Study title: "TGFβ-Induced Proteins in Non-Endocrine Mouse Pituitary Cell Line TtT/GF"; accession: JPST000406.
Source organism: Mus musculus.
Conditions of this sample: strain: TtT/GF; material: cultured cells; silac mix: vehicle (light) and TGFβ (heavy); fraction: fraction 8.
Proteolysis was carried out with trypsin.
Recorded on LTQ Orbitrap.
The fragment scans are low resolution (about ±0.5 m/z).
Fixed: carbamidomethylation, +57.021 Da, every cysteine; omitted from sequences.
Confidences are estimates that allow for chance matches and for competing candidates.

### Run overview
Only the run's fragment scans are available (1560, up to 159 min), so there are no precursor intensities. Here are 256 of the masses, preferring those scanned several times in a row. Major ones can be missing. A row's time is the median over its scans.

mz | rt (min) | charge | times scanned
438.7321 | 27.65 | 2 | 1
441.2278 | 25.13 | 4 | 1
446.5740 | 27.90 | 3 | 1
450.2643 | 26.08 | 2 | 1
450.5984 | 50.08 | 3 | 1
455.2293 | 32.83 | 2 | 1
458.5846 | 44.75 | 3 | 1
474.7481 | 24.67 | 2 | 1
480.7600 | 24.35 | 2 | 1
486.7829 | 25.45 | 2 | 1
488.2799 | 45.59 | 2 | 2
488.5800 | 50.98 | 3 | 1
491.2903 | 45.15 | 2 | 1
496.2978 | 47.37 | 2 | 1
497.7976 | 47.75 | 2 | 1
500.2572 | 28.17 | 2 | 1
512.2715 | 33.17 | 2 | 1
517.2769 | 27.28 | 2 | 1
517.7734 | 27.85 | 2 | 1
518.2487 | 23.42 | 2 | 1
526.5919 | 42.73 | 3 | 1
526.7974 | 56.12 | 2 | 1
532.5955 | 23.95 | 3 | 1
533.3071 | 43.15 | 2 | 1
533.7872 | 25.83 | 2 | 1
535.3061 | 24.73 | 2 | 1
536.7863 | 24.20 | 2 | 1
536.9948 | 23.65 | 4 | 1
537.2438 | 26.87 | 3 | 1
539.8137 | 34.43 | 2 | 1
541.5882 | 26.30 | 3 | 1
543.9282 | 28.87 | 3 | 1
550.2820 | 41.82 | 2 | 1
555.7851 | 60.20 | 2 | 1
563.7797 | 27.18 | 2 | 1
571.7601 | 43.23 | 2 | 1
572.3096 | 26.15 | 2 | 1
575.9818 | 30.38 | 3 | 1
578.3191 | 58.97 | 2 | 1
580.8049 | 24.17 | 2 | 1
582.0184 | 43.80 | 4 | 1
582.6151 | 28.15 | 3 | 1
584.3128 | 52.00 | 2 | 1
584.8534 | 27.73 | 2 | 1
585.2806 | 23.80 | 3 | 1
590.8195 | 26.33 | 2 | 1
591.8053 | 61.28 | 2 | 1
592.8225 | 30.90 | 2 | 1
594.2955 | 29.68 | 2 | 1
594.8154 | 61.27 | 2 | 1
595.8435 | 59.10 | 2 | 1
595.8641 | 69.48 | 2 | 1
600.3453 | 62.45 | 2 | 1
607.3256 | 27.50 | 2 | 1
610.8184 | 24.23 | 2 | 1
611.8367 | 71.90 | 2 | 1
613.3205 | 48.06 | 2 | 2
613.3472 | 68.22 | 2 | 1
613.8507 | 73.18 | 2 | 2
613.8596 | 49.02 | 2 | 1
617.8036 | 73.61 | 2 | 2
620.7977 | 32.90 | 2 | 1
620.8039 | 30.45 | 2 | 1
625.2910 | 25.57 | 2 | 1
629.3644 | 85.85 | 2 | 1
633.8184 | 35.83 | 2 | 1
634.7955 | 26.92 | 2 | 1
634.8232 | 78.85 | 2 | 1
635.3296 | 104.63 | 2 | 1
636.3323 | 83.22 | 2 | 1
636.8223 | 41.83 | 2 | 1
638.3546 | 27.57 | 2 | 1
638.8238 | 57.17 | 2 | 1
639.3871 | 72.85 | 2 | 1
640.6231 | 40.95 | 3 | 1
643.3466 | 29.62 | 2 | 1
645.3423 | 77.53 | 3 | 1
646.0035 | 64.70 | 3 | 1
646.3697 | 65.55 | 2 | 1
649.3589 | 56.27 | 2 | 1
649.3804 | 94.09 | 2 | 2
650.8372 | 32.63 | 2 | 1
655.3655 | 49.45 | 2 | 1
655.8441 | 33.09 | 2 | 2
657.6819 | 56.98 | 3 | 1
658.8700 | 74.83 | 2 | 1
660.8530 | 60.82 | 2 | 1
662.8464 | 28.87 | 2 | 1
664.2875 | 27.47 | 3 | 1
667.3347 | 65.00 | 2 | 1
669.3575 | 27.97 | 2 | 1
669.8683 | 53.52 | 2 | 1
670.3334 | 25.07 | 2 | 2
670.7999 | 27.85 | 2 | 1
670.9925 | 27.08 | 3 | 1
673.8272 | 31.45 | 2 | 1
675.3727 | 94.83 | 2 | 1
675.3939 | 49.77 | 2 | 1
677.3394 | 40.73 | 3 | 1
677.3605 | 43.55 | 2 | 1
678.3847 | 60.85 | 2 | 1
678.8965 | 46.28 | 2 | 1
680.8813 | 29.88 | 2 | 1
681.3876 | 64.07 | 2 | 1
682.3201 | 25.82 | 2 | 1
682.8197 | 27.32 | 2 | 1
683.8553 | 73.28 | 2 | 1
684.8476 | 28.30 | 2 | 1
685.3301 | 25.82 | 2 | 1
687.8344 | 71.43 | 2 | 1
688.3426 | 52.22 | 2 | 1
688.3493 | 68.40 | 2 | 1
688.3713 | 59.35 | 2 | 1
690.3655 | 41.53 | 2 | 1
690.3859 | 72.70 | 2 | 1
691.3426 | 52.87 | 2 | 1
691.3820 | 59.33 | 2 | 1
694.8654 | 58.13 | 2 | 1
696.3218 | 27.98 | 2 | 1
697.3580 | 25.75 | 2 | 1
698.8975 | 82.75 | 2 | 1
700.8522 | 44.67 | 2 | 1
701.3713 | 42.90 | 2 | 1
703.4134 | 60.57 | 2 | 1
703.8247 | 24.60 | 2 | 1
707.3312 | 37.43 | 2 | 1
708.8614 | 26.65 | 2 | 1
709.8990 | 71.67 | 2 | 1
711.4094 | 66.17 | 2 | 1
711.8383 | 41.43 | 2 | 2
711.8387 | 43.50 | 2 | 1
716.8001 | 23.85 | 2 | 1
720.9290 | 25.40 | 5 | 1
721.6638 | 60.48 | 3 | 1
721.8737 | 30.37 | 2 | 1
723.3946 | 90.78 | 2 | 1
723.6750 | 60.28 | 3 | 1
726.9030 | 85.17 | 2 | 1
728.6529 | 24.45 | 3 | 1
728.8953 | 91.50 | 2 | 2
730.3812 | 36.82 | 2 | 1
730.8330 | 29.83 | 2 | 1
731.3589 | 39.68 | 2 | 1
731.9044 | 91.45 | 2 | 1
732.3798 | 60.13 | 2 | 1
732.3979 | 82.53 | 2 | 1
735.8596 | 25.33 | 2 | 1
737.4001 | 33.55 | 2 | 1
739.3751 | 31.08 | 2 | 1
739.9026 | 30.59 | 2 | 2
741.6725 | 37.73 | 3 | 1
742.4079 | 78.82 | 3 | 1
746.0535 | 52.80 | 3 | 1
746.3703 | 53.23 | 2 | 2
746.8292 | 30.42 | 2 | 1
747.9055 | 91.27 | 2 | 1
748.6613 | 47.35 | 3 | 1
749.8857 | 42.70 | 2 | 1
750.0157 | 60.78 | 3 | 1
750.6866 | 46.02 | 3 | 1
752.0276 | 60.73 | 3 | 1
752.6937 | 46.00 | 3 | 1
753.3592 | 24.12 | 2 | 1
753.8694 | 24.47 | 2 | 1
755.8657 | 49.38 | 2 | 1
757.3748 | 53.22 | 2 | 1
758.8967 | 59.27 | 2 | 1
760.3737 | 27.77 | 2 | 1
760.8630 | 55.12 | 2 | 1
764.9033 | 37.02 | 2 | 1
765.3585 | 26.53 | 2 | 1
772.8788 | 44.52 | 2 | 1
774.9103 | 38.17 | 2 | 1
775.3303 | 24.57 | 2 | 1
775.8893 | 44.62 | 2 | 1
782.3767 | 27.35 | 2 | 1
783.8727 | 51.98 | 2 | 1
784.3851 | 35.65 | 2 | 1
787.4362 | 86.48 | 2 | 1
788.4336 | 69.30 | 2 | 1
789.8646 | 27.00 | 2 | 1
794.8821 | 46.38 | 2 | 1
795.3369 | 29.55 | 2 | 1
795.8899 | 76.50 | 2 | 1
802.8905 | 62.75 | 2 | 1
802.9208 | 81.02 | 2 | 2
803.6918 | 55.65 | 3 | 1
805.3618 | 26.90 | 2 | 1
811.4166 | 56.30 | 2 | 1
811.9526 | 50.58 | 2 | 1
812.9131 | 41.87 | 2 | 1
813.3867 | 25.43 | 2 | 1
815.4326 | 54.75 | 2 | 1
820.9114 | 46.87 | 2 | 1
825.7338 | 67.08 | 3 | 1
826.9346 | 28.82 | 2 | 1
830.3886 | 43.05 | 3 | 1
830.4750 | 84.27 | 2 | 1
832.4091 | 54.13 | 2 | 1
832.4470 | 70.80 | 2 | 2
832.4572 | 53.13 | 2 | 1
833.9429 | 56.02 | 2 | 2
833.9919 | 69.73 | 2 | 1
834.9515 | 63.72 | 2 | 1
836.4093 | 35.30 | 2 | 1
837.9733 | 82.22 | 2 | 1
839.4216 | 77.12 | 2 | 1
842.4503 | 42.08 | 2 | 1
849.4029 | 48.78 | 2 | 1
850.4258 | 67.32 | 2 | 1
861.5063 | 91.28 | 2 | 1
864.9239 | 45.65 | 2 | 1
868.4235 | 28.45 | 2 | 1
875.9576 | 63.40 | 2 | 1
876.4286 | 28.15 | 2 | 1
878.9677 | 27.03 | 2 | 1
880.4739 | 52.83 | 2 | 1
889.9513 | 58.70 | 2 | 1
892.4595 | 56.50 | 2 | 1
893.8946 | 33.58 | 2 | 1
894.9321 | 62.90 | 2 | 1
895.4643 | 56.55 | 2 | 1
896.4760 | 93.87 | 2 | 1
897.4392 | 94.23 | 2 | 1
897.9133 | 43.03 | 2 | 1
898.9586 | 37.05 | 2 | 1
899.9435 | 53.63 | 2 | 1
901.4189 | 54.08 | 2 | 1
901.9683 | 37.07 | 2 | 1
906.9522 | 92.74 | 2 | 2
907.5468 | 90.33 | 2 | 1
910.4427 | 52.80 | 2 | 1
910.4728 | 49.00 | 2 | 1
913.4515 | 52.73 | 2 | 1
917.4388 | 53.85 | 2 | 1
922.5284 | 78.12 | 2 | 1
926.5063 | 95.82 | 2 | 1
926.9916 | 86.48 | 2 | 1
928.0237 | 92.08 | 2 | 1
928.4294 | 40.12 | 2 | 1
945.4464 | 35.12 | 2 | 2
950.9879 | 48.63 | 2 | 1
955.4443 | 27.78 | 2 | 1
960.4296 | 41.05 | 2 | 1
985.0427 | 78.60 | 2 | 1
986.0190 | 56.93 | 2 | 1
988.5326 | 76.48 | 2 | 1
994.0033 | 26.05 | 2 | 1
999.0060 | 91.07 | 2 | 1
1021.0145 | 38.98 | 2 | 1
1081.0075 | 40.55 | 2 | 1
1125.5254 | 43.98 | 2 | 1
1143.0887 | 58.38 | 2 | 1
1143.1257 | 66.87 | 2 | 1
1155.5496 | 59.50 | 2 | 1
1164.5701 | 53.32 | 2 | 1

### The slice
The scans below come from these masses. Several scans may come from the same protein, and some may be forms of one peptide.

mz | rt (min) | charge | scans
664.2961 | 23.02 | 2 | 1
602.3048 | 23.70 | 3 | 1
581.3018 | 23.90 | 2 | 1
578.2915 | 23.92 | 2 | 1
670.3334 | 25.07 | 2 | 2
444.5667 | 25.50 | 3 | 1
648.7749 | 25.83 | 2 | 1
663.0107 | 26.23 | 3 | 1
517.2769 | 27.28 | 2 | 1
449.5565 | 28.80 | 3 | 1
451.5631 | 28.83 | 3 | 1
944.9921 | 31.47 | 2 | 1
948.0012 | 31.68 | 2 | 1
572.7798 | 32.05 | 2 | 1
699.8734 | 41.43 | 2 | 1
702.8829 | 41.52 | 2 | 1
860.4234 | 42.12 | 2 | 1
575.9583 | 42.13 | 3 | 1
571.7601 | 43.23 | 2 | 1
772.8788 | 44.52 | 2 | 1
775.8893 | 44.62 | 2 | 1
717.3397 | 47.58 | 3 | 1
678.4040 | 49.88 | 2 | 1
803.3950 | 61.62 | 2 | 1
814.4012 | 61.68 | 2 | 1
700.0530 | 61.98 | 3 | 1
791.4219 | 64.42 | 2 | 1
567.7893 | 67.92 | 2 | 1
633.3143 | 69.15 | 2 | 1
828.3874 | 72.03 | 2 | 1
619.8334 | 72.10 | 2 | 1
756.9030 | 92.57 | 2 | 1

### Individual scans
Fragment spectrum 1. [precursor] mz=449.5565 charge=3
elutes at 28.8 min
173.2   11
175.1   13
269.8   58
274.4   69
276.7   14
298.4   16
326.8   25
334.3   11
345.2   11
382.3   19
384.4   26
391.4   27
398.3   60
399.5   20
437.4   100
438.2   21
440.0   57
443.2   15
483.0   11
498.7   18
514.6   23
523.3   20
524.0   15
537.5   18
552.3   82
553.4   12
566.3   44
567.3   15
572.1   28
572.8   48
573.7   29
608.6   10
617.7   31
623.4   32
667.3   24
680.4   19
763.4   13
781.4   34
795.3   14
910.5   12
Likeliest peptide: LMHAIGGDDYVR
Confidence: secure, 99%
Source protein: Prenylcysteine oxidase 1 (Pcyox1, Q9CQF9)
Fragment ions:
y1: 175.1
y2: 274.4
y3: 437.4
y4: 552.3
y4^2: 276.7
y5: 667.3
y5^2: 334.3
y7: 781.4
y7^2: 391.4
y11^2: 617.7
b5: 566.3
b6: 623.4
b7: 680.4
b8: 795.3
b8^2: 398.3
b9: 910.5
b10^2: 537.5
y7-H2O: 763.4
b3 or y7-H2O^2: 382.3
y3 iso1: 438.2
y4 iso1: 553.4
b5 iso1: 567.3

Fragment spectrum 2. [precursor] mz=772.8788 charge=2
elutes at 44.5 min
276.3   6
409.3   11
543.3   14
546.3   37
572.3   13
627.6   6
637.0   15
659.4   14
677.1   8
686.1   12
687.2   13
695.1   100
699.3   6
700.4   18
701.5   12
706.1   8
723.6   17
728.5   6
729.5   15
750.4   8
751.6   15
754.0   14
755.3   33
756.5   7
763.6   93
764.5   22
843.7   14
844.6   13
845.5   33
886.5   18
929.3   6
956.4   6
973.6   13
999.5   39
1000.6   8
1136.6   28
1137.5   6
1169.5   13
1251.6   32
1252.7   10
Likeliest peptide: VGHDYQWIGLNDK
Confidence: secure, 99%
Source protein: Versican core protein (Vcan, Q62059)
Fragment ions:
y5: 546.3
y6: 659.4
y7: 845.5
y8: 973.6
y9: 1136.6
y10: 1251.6
y11^2: 695.1
y12^2: 723.6
b4: 409.3
b5: 572.3
b6: 700.4
b7: 886.5
b8: 999.5
b10: 1169.5
y8-NH3: 956.4
y11-H2O^2: 686.1
b3-H2O: 276.3
precursor-H2O^2: 763.6
b8 iso1: 1000.6
y9 iso1: 1137.5
y10 iso1: 1252.7

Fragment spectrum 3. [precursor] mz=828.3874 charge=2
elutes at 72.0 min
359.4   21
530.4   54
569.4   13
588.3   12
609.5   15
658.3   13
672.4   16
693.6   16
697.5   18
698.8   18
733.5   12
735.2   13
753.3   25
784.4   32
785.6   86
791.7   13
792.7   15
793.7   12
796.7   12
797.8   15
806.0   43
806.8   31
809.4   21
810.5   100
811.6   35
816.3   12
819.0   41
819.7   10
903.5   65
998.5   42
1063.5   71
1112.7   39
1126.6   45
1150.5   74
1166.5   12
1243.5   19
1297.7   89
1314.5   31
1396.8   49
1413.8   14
Likeliest peptide: CVVFSCPLYSFDR[Label:13C(6)]
Confidence: secure, 99%
Source protein: Integrin alpha-7 (Itga7, Q61738)
Fragment ions:
y4: 530.4
y5: 693.6
y7: 903.5
y8: 1063.5
y9: 1150.5
y10: 1297.7
y11: 1396.8
y11^2: 698.8
b3: 359.4
b6: 753.3
b9: 1126.6
b6-H2O: 735.2
precursor-H2O^2: 819.0

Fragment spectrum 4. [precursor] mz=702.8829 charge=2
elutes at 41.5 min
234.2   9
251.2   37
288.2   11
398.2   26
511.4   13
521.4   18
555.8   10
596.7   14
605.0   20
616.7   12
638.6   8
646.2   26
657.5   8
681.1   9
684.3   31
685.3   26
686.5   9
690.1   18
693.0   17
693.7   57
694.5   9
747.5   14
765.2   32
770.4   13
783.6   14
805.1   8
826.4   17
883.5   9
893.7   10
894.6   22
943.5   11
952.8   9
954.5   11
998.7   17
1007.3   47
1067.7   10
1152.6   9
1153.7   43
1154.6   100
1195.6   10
Likeliest peptide: IHFIEAQDLQGK[Label:13C(6)]
Confidence: secure, 99%
Source protein: Extended synaptotagmin-2 (Esyt2, Q3TZZ7)
Fragment ions:
y7: 765.2
y8: 894.6
y9: 1007.3
y10: 1154.6
b2: 251.2
b3: 398.2
b4: 511.4
b8: 954.5
b9: 1067.7
b10: 1195.6
y7-H2O: 747.5
precursor-H2O^2: 693.7

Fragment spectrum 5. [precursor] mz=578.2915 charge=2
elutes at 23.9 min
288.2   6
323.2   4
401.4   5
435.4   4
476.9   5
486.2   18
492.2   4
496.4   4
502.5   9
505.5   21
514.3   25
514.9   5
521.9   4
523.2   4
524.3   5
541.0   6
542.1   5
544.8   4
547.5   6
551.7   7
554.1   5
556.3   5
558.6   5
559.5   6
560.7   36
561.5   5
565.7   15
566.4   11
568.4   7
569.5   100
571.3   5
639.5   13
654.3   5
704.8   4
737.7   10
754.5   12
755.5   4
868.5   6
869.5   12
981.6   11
Likeliest peptide: GAGTDDHTLIR
Confidence: secure, 99%
Source protein: Annexin A5 (Anxa5, P48036)
Fragment ions:
y2: 288.2
y3: 401.4
y4: 502.5
y5: 639.5
y6: 754.5
y7: 869.5
y8^2: 486.2
y9^2: 514.3
b7: 654.3
b9: 868.5
b10: 981.6
y9-H2O^2: 505.5
precursor-H2O^2: 569.5

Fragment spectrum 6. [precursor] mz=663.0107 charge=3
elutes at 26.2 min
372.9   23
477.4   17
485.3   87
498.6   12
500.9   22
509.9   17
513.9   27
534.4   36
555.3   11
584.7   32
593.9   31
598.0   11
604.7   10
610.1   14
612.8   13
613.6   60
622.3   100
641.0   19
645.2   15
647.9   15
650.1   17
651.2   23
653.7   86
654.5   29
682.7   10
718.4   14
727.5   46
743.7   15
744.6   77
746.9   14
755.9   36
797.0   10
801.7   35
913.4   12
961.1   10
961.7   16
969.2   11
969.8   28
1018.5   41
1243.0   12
Likeliest peptide: NGDR[Label:13C(6)]GETGPAGPAGPIGPAGAR[Label:13C(6)]
Confidence: probable, 90%
Source protein: Collagen alpha-1(I) chain (Col1a1, P11087)
Fragment ions:
y5: 477.4
y6: 534.4
y8: 744.6
y9: 801.7
y11: 969.8
y11^2: 485.3
y12^2: 513.9
y14^2: 598.0
b10: 961.7
b11: 1018.5
b11^2: 509.9
b13^2: 593.9
b14^2: 622.3
b16^2: 727.5
b17^2: 755.9
b11-H2O^2: 500.9
b14-H2O^2: 613.6
b7-H2O or b16-H2O^2: 718.4

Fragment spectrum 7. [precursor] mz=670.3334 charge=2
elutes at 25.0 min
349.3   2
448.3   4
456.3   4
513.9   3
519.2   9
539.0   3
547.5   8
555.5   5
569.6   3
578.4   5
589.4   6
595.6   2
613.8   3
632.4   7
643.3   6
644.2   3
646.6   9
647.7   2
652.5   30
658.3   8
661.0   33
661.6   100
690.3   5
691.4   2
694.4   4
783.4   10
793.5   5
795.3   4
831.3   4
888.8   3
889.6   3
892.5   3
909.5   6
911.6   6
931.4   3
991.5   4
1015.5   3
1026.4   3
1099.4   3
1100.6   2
Likeliest peptide: ETAENYLGHTAK[Label:13C(6)]
Confidence: secure, 99%
Source protein: Stress-70 protein, mitochondrial (Hspa9, P38647)
Fragment ions:
y5: 519.2
y6: 632.4
y7: 795.3
y8: 909.5
b9: 1015.5
y8-NH3: 892.5
b6-H2O: 690.3
b10-NH3: 1099.4
precursor-H2O^2: 661.6
b6-H2O iso1: 691.4

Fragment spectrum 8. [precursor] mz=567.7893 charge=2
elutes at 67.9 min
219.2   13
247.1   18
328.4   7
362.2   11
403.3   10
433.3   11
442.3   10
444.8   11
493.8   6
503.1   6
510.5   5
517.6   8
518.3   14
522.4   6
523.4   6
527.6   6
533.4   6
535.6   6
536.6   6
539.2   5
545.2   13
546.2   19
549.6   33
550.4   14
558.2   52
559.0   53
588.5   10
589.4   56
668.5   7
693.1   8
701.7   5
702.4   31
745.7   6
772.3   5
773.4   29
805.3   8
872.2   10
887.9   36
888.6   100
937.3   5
Likeliest peptide: VFDAIM[Oxidation]NFR[Label:13C(6)]
Confidence: secure, 99%
Source protein: Elongation factor 2 (Eef2, P58252)
Fragment ions:
y2: 328.4
y3: 442.3
y4: 589.4
y5: 702.4
y6: 773.4
y7: 888.6
y7^2: 444.8
b2: 247.1
b3: 362.2
b4: 433.3
b5: 546.2
a2: 219.2
y8^2 or a5: 518.3
precursor-H2O^2: 559.0

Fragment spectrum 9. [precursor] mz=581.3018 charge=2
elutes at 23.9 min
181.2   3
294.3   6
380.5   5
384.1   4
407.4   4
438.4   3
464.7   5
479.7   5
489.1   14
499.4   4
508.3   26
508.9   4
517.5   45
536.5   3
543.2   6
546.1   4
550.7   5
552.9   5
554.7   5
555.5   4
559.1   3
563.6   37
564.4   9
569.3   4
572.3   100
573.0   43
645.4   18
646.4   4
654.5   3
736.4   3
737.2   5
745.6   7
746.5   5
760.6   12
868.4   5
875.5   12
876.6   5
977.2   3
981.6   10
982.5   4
Compared with scan 5, this peptide measures about 6.02 Da heavier. Shared peaks include scan 5's b7, b9 and b10. Shifted by that mass: scan 5's y2 to 294.3, y3 to 407.4, y4 to 508.3, y5 to 645.4, y6 to 760.6.
Likeliest peptide: GAGTDDHTLIR[Label:13C(6)]
Confidence: secure, 99%
Source protein: Annexin A5 (Anxa5, P48036)
Fragment ions:
y1: 181.2
y2: 294.3
y3: 407.4
y4: 508.3
y5: 645.4
y6: 760.6
y7: 875.5
y7^2: 438.4
y10^2: 552.9
b7: 654.5
b9: 868.4
b10: 981.6
b5-H2O: 384.1
b8-H2O: 737.2
y8^2 or a6: 489.1
y9^2 or b6: 517.5
precursor-H2O^2: 572.3
y5 iso1: 646.4
y7 iso1: 876.6
b10 iso1: 982.5

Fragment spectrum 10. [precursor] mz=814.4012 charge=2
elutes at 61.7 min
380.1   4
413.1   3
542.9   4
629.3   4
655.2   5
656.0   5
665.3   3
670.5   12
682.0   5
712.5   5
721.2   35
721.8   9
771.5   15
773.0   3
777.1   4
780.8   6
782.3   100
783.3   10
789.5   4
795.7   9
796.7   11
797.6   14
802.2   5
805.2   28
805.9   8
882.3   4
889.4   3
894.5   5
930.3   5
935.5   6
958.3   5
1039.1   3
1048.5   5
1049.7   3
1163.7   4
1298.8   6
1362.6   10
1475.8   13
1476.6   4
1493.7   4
Likeliest peptide: GEMM[Oxidation]DLQHGSLFLK[Label:13C(6)]
Confidence: probable, 85%
Also possible: GEM[Oxidation]MDLQHGSLFLK[Label:13C(6)] (outside chance, 10%)
Source protein: L-lactate dehydrogenase A chain (Ldha, P06151)
Fragment ions (first sequence):
y3: 413.1
y6: 670.5
y8: 935.5
y9: 1048.5
y10: 1163.7
y11^2: 656.0
y12^2: 721.2
b8: 958.3
b12: 1362.6
b13: 1475.8
y7-H2O: 789.5
y12-H2O^2: 712.5
a6: 665.3
a8: 930.3
precursor-H2O^2: 805.2
y9 iso1: 1049.7
b13 iso1: 1476.6

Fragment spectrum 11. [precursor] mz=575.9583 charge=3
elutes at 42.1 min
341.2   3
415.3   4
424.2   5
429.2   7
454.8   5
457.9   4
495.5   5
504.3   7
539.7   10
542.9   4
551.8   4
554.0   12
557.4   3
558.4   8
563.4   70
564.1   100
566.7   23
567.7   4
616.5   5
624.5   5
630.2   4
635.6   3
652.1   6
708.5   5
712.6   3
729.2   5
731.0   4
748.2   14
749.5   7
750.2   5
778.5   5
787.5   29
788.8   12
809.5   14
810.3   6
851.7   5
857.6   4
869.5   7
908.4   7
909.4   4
Likeliest peptide: FHVMDVQGSTEASAIK[Label:13C(6)]
Confidence: secure, 99%
Source protein: Protein disulfide-isomerase A4 (Pdia4, P08003)
Fragment ions:
y5: 495.5
y6: 624.5
y9: 869.5
b5: 630.2
b7: 857.6
b8^2: 457.9
b10^2: 551.8
b11^2: 616.5
b12^2: 652.1
b14^2: 731.0
b15^2: 787.5
y7-NH3: 708.5

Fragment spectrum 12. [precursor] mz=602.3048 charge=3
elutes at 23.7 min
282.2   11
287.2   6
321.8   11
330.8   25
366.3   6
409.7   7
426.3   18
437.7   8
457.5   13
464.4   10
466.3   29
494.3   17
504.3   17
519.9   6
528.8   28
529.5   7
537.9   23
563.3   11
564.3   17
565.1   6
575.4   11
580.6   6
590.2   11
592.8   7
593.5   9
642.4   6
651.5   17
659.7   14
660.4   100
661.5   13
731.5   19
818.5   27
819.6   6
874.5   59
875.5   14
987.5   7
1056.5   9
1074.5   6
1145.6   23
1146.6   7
Likeliest peptide: R[Label:13C(6)]PEDAPSDLSAPHSSAR[Label:13C(6)]
Confidence: secure, 99%
Source protein: Serine/threonine-protein phosphatase 4 regulatory subunit 1 (Ppp4r1, Q8K2V1)
Fragment ions:
y4: 426.3
y5: 563.3
y5^2: 282.2
y6: 660.4
y6^2: 330.8
y7: 731.5
y7^2: 366.3
y8: 818.5
y8^2: 409.7
y9^2: 466.3
y13^2: 651.5
b4: 504.3
b5: 575.4
b8: 874.5
b8^2: 437.7
b9: 987.5
b9^2: 494.3
b10: 1074.5
b10^2: 537.9
b11: 1145.6
y9-H2O^2: 457.5
b10-H2O: 1056.5
b10-H2O^2: 528.8
b11-H2O^2: 564.3
y6 iso1: 661.5
y8 iso1: 819.6
b8 iso1: 875.5
b11 iso1: 1146.6

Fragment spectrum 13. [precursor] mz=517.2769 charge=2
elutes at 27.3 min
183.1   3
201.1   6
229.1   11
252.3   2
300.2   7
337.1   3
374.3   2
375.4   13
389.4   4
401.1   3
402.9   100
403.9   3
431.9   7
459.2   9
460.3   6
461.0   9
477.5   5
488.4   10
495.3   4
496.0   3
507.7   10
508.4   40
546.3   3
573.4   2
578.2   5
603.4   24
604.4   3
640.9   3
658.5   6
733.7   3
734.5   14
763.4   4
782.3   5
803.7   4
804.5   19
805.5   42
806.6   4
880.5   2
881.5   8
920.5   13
Likeliest peptide: IDAMDVHVK[Label:13C(6)]
Confidence: secure, 99%
Source protein: Prolow-density lipoprotein receptor-related protein 1 (Lrp1, Q91ZX7)
Fragment ions:
y2: 252.3
y3: 389.4
y4: 488.4
y5: 603.4
y6: 734.5
y7: 805.5
y7^2: 402.9
y8: 920.5
y8^2: 461.0
b2: 229.1
b3: 300.2
b5: 546.3
b7: 782.3
b8: 881.5
a2: 201.1
precursor-H2O^2: 508.4
y5 iso1: 604.4
y7 iso1: 806.6

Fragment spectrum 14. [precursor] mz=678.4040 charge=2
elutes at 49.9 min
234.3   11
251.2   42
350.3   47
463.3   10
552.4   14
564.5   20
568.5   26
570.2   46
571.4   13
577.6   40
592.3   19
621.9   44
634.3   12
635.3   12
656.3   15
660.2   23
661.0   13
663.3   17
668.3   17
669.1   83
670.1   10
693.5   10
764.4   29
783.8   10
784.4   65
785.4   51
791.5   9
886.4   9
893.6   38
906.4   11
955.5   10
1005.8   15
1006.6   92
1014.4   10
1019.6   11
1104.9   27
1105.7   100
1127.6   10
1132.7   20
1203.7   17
Likeliest peptide: IHVLEAQDLIAK[Label:13C(6)]
Confidence: secure, 99%
Source protein: Extended synaptotagmin-1 (Esyt1, Q3U7R1)
Fragment ions:
y6: 693.5
y7: 764.4
y8: 893.6
y9: 1006.6
y10: 1105.7
y11^2: 621.9
b2: 251.2
b3: 350.3
b4: 463.3
b5: 592.3
b6: 663.3
b7: 791.5
b8: 906.4
b9: 1019.6
b10: 1132.7
b11: 1203.7
a5: 564.5
precursor-H2O^2: 669.1

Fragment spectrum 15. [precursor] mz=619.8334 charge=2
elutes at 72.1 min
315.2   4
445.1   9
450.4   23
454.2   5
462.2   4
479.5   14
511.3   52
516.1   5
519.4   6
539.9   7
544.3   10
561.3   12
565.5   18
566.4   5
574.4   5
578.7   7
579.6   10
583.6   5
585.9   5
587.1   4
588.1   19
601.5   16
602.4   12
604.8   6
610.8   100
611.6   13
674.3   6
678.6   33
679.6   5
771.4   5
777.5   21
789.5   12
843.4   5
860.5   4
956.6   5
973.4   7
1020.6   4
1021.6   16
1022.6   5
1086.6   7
Likeliest peptide: CGPM[Oxidation]VLDALIK[Label:13C(6)]
Confidence: probable, 90%
Also possible: CGP[Oxidation]MVLDALIK[Label:13C(6)] (outside chance, 5%)
Source protein: Succinate dehydrogenase [ubiquinone] iron-sulfur subunit, mitochondrial (Sdhb, Q9CQA3)
Fragment ions (first sequence):
y4: 450.4
y5: 565.5
y6: 678.6
y7: 777.5
y9: 1021.6
y9^2: 511.3
y10^2: 539.9
b3: 315.2
b4: 462.2
b5: 561.3
b6: 674.3
b7: 789.5
b8: 860.5
b9: 973.4
b10: 1086.6
b4-NH3: 445.1
b7-H2O: 771.4
precursor-H2O^2: 610.8
y5 iso1: 566.4
y6 iso1: 679.6
y9 iso1: 1022.6

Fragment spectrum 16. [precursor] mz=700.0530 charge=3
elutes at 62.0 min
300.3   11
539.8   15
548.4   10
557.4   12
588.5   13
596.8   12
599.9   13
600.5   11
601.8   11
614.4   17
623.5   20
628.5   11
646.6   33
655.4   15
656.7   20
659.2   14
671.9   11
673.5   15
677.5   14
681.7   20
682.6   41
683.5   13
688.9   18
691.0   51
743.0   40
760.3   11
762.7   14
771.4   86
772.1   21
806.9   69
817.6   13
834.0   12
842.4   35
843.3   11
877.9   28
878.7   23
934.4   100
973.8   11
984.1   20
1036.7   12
Likeliest peptide: MVLAAAGGVEHQQLLDLAQK[Label:13C(6)]
Confidence: secure, 99%
Source protein: Cytochrome b-c1 complex subunit 1, mitochondrial (Uqcrc1, Q9CZ13)
Fragment ions:
y10^2: 600.5
y13^2: 743.0
y14^2: 771.4
y15^2: 806.9
y16^2: 842.4
y17^2: 877.9
y18^3: 623.5
y19^2: 984.1
b6: 557.4
b7: 614.4
b11: 1036.7
b13^2: 646.6
b15^2: 760.3
b16^2: 817.6
b19^2: 973.8
y8 or y18^2: 934.4

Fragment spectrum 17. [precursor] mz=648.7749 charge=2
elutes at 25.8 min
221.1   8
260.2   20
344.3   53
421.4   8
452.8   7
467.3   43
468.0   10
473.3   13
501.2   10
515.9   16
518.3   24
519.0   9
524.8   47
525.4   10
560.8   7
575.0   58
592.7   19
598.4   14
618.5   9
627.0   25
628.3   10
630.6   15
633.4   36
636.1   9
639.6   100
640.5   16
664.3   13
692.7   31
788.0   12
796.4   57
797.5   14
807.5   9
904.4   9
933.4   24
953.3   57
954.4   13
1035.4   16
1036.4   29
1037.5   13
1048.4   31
Likeliest peptide: TFDHYCEYR[Label:13C(6)]
Confidence: secure, 99%
Source protein: Cytoplasmic dynein 1 heavy chain 1 (Dync1h1, Q9JHU4)
Fragment ions:
y2: 344.3
y3: 473.3
y4: 633.4
y5: 796.4
y6: 933.4
y6^2: 467.3
y7: 1048.4
y7^2: 524.8
y8^2: 598.4
b4: 501.2
b5: 664.3
b7: 953.3
y7-H2O^2: 515.9
a2: 221.1
precursor-H2O^2: 639.6
y5 iso1: 797.5
b7 iso1: 954.4

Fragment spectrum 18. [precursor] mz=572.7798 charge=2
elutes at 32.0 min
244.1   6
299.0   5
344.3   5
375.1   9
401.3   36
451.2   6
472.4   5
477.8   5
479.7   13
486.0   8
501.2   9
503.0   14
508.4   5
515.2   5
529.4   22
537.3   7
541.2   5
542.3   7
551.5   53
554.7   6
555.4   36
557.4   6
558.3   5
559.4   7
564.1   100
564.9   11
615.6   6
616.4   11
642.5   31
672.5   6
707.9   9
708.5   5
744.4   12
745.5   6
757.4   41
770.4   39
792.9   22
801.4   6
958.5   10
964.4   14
Likeliest peptide: DAGMQLQGYR[Label:13C(6)]
Confidence: secure, 99%
Source protein: Aspartate aminotransferase, mitochondrial (Got2, P05202)
Fragment ions:
y2: 344.3
y3: 401.3
y4: 529.4
y5: 642.5
y6: 770.4
y7^2: 451.2
y8: 958.5
y8^2: 479.7
b3: 244.1
b4: 375.1
b6: 616.4
b7: 744.4
b8: 801.4
b9: 964.4
precursor-H2O^2: 564.1
b7 iso1: 745.5

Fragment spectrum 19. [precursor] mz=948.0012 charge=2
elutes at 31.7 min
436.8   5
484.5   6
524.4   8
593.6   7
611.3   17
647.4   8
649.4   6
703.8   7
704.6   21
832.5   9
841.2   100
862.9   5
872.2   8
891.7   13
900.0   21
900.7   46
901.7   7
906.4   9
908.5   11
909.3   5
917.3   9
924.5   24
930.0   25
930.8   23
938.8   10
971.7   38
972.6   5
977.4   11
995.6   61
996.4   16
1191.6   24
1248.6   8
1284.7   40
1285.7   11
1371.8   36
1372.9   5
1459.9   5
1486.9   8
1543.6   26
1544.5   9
Likeliest peptide: LTHGDSPSEAPVGPLGQVK[Label:13C(6)]
Confidence: secure, 99%
Source protein: Extended synaptotagmin-1 (Esyt1, Q3U7R1)
Fragment ions:
y6: 647.4
y7: 704.6
y9: 900.7
y10: 971.7
y13: 1284.7
y14: 1371.8
y15: 1486.9
y16: 1543.6
y17^2: 841.2
y18^2: 891.7
b5: 524.4
b6: 611.3
b9: 924.5
b10: 995.6
b12: 1191.6
b13: 1248.6
b18^2: 872.2
b9-H2O: 906.4
b10-H2O: 977.4
y9 iso1: 901.7
y10 iso1: 972.6
b10 iso1: 996.4
y13 iso1: 1285.7
y14 iso1: 1372.9
y16 iso1: 1544.5

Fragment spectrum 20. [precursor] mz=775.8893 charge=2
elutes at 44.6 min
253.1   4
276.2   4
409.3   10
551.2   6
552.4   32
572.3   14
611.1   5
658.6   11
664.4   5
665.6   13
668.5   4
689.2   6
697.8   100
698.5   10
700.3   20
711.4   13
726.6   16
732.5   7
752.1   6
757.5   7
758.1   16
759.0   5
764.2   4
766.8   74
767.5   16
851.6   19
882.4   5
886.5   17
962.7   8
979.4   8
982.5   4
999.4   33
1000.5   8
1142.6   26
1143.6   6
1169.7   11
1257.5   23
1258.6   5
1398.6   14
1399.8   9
Compared with scan 2, the neutral mass is about 6.02 Da heavier. Shared peaks include scan 2's b4, b5, b6, b7, b8 and b10. Moved by the same mass: that scan's y5 to 552.4, y6 to 665.6, y7 to 851.6, y8 to 979.4, y9 to 1142.6.
Likeliest peptide: VGHDYQWIGLNDK[Label:13C(6)]
Confidence: secure, 99%
Source protein: Versican core protein (Vcan, Q62059)
Fragment ions:
y5: 552.4
y6: 665.6
y7: 851.6
y8: 979.4
y9: 1142.6
y10: 1257.5
y11^2: 697.8
y12^2: 726.6
b4: 409.3
b5: 572.3
b6: 700.3
b7: 886.5
b8: 999.4
b10: 1169.7
b12: 1398.6
y8-NH3: 962.7
b3-H2O: 276.2
b8-NH3: 982.5
precursor-H2O^2: 766.8
b8 iso1: 1000.5
y9 iso1: 1143.6
y10 iso1: 1258.6

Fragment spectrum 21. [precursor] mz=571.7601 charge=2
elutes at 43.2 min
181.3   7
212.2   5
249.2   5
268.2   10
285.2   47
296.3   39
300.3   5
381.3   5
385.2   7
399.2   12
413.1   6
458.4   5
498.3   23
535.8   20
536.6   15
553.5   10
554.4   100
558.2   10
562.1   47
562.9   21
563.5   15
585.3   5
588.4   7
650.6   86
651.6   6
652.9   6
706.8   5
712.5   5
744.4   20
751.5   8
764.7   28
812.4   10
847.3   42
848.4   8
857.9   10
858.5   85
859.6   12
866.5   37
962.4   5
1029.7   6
Likeliest peptide: FHNWFDDR[Label:13C(6)]
Confidence: secure, 99%
Source protein: Dolichyl-diphosphooligosaccharide--protein glycosyltransferase subunit STT3A (Stt3a, P46978)
Fragment ions:
y1: 181.3
y2: 296.3
y4: 558.2
y5: 744.4
y6: 858.5
y7^2: 498.3
b2: 285.2
b3: 399.2
b4: 585.3
b6: 847.3
b7: 962.4
b3-H2O: 381.3
b6 iso1: 848.4
y6 iso1: 859.6

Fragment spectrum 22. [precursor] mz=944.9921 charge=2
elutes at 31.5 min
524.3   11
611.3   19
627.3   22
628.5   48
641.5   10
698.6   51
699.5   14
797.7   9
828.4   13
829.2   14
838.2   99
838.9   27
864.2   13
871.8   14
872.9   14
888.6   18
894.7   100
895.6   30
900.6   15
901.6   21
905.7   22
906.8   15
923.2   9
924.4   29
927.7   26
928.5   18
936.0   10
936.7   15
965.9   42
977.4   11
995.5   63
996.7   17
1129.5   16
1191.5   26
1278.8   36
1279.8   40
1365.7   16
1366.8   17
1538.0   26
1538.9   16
Relative to scan 19, this peptide measures about 6.02 Da lighter. Shared peaks include that scan's b5, b6, b9, b10 and b12. Moved by the same mass: scan 19's y6 to 641.5, y7 to 698.6, y9 to 894.7, y10 to 965.9, y13 to 1278.8.
Likeliest peptide: LTHGDSPSEAPVGPLGQVK
Confidence: secure, 99%
Source protein: Extended synaptotagmin-1 (Esyt1, Q3U7R1)
Fragment ions:
y6: 641.5
y7: 698.6
y8: 797.7
y9: 894.7
y10: 965.9
y13: 1278.8
y14: 1365.7
y16: 1538.0
y17^2: 838.2
y18^2: 888.6
b5: 524.3
b6: 611.3
b9: 924.4
b10: 995.5
b12: 1191.5
y17-H2O^2: 829.2
b10-H2O: 977.4
precursor-H2O^2: 936.0
y7 iso1: 699.5
y9 iso1: 895.6
b10 iso1: 996.7
y14 iso1: 1366.8
y16 iso1: 1538.9

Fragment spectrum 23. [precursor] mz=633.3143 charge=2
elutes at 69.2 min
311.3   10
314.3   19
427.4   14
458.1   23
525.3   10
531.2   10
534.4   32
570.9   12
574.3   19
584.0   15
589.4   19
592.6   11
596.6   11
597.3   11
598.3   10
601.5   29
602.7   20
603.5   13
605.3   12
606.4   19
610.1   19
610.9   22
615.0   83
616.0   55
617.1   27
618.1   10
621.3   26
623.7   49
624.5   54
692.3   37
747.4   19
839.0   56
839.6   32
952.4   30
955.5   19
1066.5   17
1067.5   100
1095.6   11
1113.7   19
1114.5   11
Likeliest peptide: unknown

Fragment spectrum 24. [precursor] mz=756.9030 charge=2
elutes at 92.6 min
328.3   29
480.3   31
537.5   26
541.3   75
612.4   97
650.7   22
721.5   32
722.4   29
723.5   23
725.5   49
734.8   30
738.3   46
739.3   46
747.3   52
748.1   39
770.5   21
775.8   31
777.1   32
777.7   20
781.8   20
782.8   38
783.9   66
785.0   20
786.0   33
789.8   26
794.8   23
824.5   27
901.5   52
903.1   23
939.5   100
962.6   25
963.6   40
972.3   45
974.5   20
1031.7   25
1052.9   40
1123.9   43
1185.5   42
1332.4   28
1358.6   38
Likeliest peptide: CSAAALDVLANVFR[Label:13C(6)]
Confidence: secure, 99%
Source protein: Transportin-2 (Tnpo2, Q99LG2)
Fragment ions:
y2: 328.3
y4: 541.3
y5: 612.4
y6: 725.5
y7: 824.5
y8: 939.5
y9: 1052.9
y10: 1123.9
b9: 901.5
b12: 1185.5
b8-H2O: 770.5

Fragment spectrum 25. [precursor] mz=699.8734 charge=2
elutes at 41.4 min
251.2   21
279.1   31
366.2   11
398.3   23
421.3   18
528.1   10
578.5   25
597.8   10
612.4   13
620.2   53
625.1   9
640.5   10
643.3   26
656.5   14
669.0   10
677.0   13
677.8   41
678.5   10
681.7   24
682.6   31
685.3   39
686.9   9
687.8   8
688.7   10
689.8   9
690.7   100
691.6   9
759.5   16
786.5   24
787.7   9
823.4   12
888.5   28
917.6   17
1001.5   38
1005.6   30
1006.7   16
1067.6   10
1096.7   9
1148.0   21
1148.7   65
Relative to scan 4, the neutral mass is about 6.02 Da lighter. The peaks in common include that scan's b2, b3 and b9. Shifted by that mass: scan 4's y7 to 759.5, y8 to 888.5, y9 to 1001.5, y10 to 1148.7.
Likeliest peptide: IHFIEAQDLQGK
Confidence: secure, 99%
Source protein: Extended synaptotagmin-2 (Esyt2, Q3TZZ7)
Fragment ions:
y7: 759.5
y8: 888.5
y9: 1001.5
y10: 1148.7
y11^2: 643.3
b2: 251.2
b3: 398.3
b5: 640.5
b9: 1067.6
a5: 612.4
precursor-H2O^2: 690.7

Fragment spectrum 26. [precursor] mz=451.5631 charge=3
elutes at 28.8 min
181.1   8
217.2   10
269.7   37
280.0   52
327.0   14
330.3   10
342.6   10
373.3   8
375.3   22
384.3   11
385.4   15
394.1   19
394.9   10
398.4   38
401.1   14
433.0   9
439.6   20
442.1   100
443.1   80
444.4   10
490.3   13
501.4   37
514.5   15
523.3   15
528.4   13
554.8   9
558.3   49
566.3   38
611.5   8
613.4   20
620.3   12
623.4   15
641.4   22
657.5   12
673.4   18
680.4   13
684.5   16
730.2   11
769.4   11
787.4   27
Against scan 1, this peptide measures about 6.02 Da heavier. Shared peaks include that scan's b5, b6, b7 and b8^2. Moved by the same mass: that scan's y1 to 181.1, y2 to 280.0, y4 to 558.3, y5 to 673.4, y7 to 787.4.
Likeliest peptide: LMHAIGGDDYVR[Label:13C(6)]
Confidence: secure, 99%
Source protein: Prenylcysteine oxidase 1 (Pcyox1, Q9CQF9)
Fragment ions:
y1: 181.1
y2: 280.0
y4: 558.3
y5: 673.4
y6: 730.2
y7: 787.4
y7^2: 394.1
y10^2: 554.8
y11^2: 620.3
b5: 566.3
b6: 623.4
b7: 680.4
b8^2: 398.4
b10-H2O^2: 528.4
a2: 217.2

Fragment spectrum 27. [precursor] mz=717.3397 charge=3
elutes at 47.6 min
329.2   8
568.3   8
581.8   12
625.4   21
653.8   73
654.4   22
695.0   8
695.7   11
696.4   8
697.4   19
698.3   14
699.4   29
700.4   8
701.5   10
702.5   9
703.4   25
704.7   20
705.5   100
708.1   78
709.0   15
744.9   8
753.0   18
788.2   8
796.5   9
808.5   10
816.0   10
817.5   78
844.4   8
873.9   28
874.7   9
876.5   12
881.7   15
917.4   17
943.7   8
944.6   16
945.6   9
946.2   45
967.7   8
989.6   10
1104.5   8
Likeliest peptide: DGSGSIEVVGSGQWHNINCK[Label:13C(6)]
Confidence: secure, 99%
Source protein: Interferon-activable protein 205-A (Ifi205a, Q8CGE8) (or a close relative)
Fragment ions:
y9^2: 581.8
y10^2: 625.4
y11^2: 653.8
y12^2: 703.4
y13^2: 753.0
y14^2: 817.5
y15^2: 873.9
y16^2: 917.4
y17^2: 946.2
y18^2: 989.6
b9: 844.4
y14-H2O^2: 808.5

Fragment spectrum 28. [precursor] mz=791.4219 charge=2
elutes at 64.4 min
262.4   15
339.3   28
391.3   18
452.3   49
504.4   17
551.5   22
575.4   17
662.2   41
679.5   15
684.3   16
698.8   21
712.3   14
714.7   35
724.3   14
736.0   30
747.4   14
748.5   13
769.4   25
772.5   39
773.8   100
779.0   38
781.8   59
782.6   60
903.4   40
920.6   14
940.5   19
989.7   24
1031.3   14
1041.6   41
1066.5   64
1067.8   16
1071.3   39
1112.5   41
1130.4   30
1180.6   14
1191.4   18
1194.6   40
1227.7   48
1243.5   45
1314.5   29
Likeliest peptide: LAAVDATM[Oxidation]NQVLASR[Label:13C(6)]
Confidence: secure, 99%
Source protein: a variant or close relative of Protein disulfide-isomerase A6 (Pdia6, Q922R8)
Fragment ions:
y3: 339.3
y4: 452.3
y5: 551.5
y6: 679.5
y8: 940.5
y9: 1041.6
y10: 1112.5
y11: 1227.7
b9: 903.4
b10: 1031.3
b11: 1130.4
b12: 1243.5
b13: 1314.5
precursor-H2O^2: 782.6

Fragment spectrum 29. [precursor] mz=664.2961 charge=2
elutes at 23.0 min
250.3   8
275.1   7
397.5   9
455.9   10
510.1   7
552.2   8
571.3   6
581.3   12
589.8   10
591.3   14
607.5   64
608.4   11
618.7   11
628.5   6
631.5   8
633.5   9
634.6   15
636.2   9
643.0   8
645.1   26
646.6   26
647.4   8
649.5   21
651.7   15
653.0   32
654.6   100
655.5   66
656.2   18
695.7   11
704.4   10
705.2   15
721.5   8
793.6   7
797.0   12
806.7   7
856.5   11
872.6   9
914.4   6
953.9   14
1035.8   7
Likeliest peptide: CNTCGQPITDR[Label:13C(6)]
Confidence: uncertain, 45%
Also possible: another sequence or form (uncertain, 55%)
Source protein: Zyxin (Zyx, Q62523), if the peptide is right
Fragment ions:
y4: 510.1
y5: 607.5
b2: 275.1
b6: 721.5
b8-NH3: 914.4
y5 iso1: 608.4

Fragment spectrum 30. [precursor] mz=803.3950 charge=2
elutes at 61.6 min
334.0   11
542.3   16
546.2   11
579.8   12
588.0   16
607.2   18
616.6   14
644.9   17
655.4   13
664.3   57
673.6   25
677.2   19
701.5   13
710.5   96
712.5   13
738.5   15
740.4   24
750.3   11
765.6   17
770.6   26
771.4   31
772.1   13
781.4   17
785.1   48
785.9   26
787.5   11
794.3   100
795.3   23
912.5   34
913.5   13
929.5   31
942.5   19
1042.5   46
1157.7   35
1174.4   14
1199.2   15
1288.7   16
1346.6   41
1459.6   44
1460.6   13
Likeliest peptide: GEMMDLQHGSLFLK
Confidence: secure, 99%
Source protein: L-lactate dehydrogenase A chain (Ldha, P06151)
Fragment ions:
y5: 607.2
y6: 664.3
y8: 929.5
y9: 1042.5
y10: 1157.7
y10^2: 579.8
y11: 1288.7
y11^2: 644.9
y12^2: 710.5
b6: 677.2
b8: 942.5
b12: 1346.6
b13: 1459.6
y8-NH3: 912.5
y12-H2O^2: 701.5
b5-H2O: 546.2
b7-H2O: 787.5
precursor-H2O^2: 794.3
y8-NH3 iso1: 913.5
b13 iso1: 1460.6

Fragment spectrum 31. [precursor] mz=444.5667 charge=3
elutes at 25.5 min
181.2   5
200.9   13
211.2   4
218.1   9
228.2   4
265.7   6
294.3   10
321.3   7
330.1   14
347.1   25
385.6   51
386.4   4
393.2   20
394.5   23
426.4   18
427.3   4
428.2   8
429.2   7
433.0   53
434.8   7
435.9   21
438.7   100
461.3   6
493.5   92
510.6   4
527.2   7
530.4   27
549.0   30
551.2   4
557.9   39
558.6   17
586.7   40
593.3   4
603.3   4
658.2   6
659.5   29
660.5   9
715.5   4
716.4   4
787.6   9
Likeliest peptide: CGEVVQEHVIR[Label:13C(6)]
Confidence: secure, 99%
Source protein: Filamin-binding LIM protein 1 (Fblim1, Q71FD7)
Fragment ions:
y1: 181.2
y2: 294.3
y4: 530.4
y4^2: 265.7
y5: 659.5
y6: 787.6
y6^2: 394.5
y8^2: 493.5
y9^2: 557.9
y10^2: 586.7
b2: 218.1
b3: 347.1
y5-H2O^2: 321.3
y9-H2O^2: 549.0
b4-H2O: 428.2
b5-H2O: 527.2
b8-H2O^2: 461.3
y5^2 or b3-NH3: 330.1
precursor-H2O^3: 438.7
y5 iso1: 660.5

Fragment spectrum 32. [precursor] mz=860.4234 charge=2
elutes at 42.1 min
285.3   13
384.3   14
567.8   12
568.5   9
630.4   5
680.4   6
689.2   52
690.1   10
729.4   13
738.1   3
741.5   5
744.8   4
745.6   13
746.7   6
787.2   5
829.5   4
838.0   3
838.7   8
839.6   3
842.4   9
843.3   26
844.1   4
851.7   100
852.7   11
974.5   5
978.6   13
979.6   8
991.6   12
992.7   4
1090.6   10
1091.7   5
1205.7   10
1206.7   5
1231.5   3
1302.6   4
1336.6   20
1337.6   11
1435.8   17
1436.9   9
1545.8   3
Likeliest peptide: FHVMDVQGSTEASAIK
Confidence: secure, 99%
Source protein: Protein disulfide-isomerase A4 (Pdia4, P08003)
Fragment ions:
y10: 991.6
y11: 1090.6
y12: 1205.7
y13: 1336.6
y14: 1435.8
y15^2: 787.2
b2: 285.3
b3: 384.3
b5: 630.4
b6: 729.4
b11: 1231.5
b12: 1302.6
y10-NH3: 974.5
a7: 829.5
a15: 1545.8
precursor-H2O^2: 851.7
y10 iso1: 992.7
y11 iso1: 1091.7
y12 iso1: 1206.7
y13 iso1: 1337.6
y14 iso1: 1436.9

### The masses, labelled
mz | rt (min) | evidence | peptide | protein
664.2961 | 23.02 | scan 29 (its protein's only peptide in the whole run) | CNTCGQPITDR[Label:13C(6)] (only a guess) | Zyx, if the peptide is right (rests on one peptide)
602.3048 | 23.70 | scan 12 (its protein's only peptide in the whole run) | R[Label:13C(6)]PEDAPSDLSAPHSSAR[Label:13C(6)] | Ppp4r1 (rests on one peptide)
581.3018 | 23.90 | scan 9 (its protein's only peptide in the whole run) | GAGTDDHTLIR[Label:13C(6)] | Anxa5 (rests on one peptide)
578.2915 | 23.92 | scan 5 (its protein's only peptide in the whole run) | GAGTDDHTLIR | Anxa5 (rests on one peptide)
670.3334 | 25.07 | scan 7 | ETAENYLGHTAK[Label:13C(6)] | Hspa9
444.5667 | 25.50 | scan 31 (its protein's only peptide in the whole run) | CGEVVQEHVIR[Label:13C(6)] | Fblim1 (rests on one peptide)
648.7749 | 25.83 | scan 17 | TFDHYCEYR[Label:13C(6)] | Dync1h1
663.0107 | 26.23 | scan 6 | NGDR[Label:13C(6)]GETGPAGPAGPIGPAGAR[Label:13C(6)] | Col1a1
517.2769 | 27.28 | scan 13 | IDAMDVHVK[Label:13C(6)] | Lrp1
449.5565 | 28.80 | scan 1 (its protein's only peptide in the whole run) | LMHAIGGDDYVR | Pcyox1 (rests on one peptide)
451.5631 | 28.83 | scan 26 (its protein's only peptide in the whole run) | LMHAIGGDDYVR[Label:13C(6)] | Pcyox1 (rests on one peptide)
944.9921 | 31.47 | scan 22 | LTHGDSPSEAPVGPLGQVK | Esyt1
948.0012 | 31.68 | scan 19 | LTHGDSPSEAPVGPLGQVK[Label:13C(6)] | Esyt1
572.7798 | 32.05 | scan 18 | DAGMQLQGYR[Label:13C(6)] | Got2
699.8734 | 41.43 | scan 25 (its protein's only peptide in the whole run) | IHFIEAQDLQGK | Esyt2 (rests on one peptide)
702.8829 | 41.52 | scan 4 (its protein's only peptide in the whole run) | IHFIEAQDLQGK[Label:13C(6)] | Esyt2 (rests on one peptide)
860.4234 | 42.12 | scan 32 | FHVMDVQGSTEASAIK | Pdia4
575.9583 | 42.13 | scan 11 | FHVMDVQGSTEASAIK[Label:13C(6)] | Pdia4
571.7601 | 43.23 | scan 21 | FHNWFDDR[Label:13C(6)] | Stt3a
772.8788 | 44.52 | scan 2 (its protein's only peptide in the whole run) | VGHDYQWIGLNDK | Vcan (rests on one peptide)
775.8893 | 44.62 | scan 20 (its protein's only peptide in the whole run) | VGHDYQWIGLNDK[Label:13C(6)] | Vcan (rests on one peptide)
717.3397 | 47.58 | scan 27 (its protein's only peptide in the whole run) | DGSGSIEVVGSGQWHNINCK[Label:13C(6)] | Ifi205a (or a close relative) (rests on one peptide)
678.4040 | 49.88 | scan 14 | IHVLEAQDLIAK[Label:13C(6)] | Esyt1
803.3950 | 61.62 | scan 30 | GEMMDLQHGSLFLK | Ldha
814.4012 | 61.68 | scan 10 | GEMM[Oxidation]DLQHGSLFLK[Label:13C(6)] (site uncertain) | Ldha
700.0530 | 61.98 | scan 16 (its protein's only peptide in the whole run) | MVLAAAGGVEHQQLLDLAQK[Label:13C(6)] | Uqcrc1 (rests on one peptide)
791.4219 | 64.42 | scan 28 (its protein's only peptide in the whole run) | LAAVDATM[Oxidation]NQVLASR[Label:13C(6)] | a variant or close relative of Pdia6 (rests on one peptide)
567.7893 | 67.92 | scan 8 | VFDAIM[Oxidation]NFR[Label:13C(6)] | Eef2
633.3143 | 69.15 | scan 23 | unknown | -
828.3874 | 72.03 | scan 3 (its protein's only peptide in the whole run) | CVVFSCPLYSFDR[Label:13C(6)] | Itga7 (rests on one peptide)
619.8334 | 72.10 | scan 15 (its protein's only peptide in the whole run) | CGPM[Oxidation]VLDALIK[Label:13C(6)] (site uncertain) | Sdhb (rests on one peptide)
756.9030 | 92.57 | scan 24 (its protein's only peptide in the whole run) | CSAAALDVLANVFR[Label:13C(6)] | Tnpo2 (rests on one peptide)

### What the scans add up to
- Scans 14, 19 and 22: 2 peptides of Extended synaptotagmin-1 (Esyt1, Q3U7R1). These scans cover residues 638-649 and 946-964 of its 1092 residues.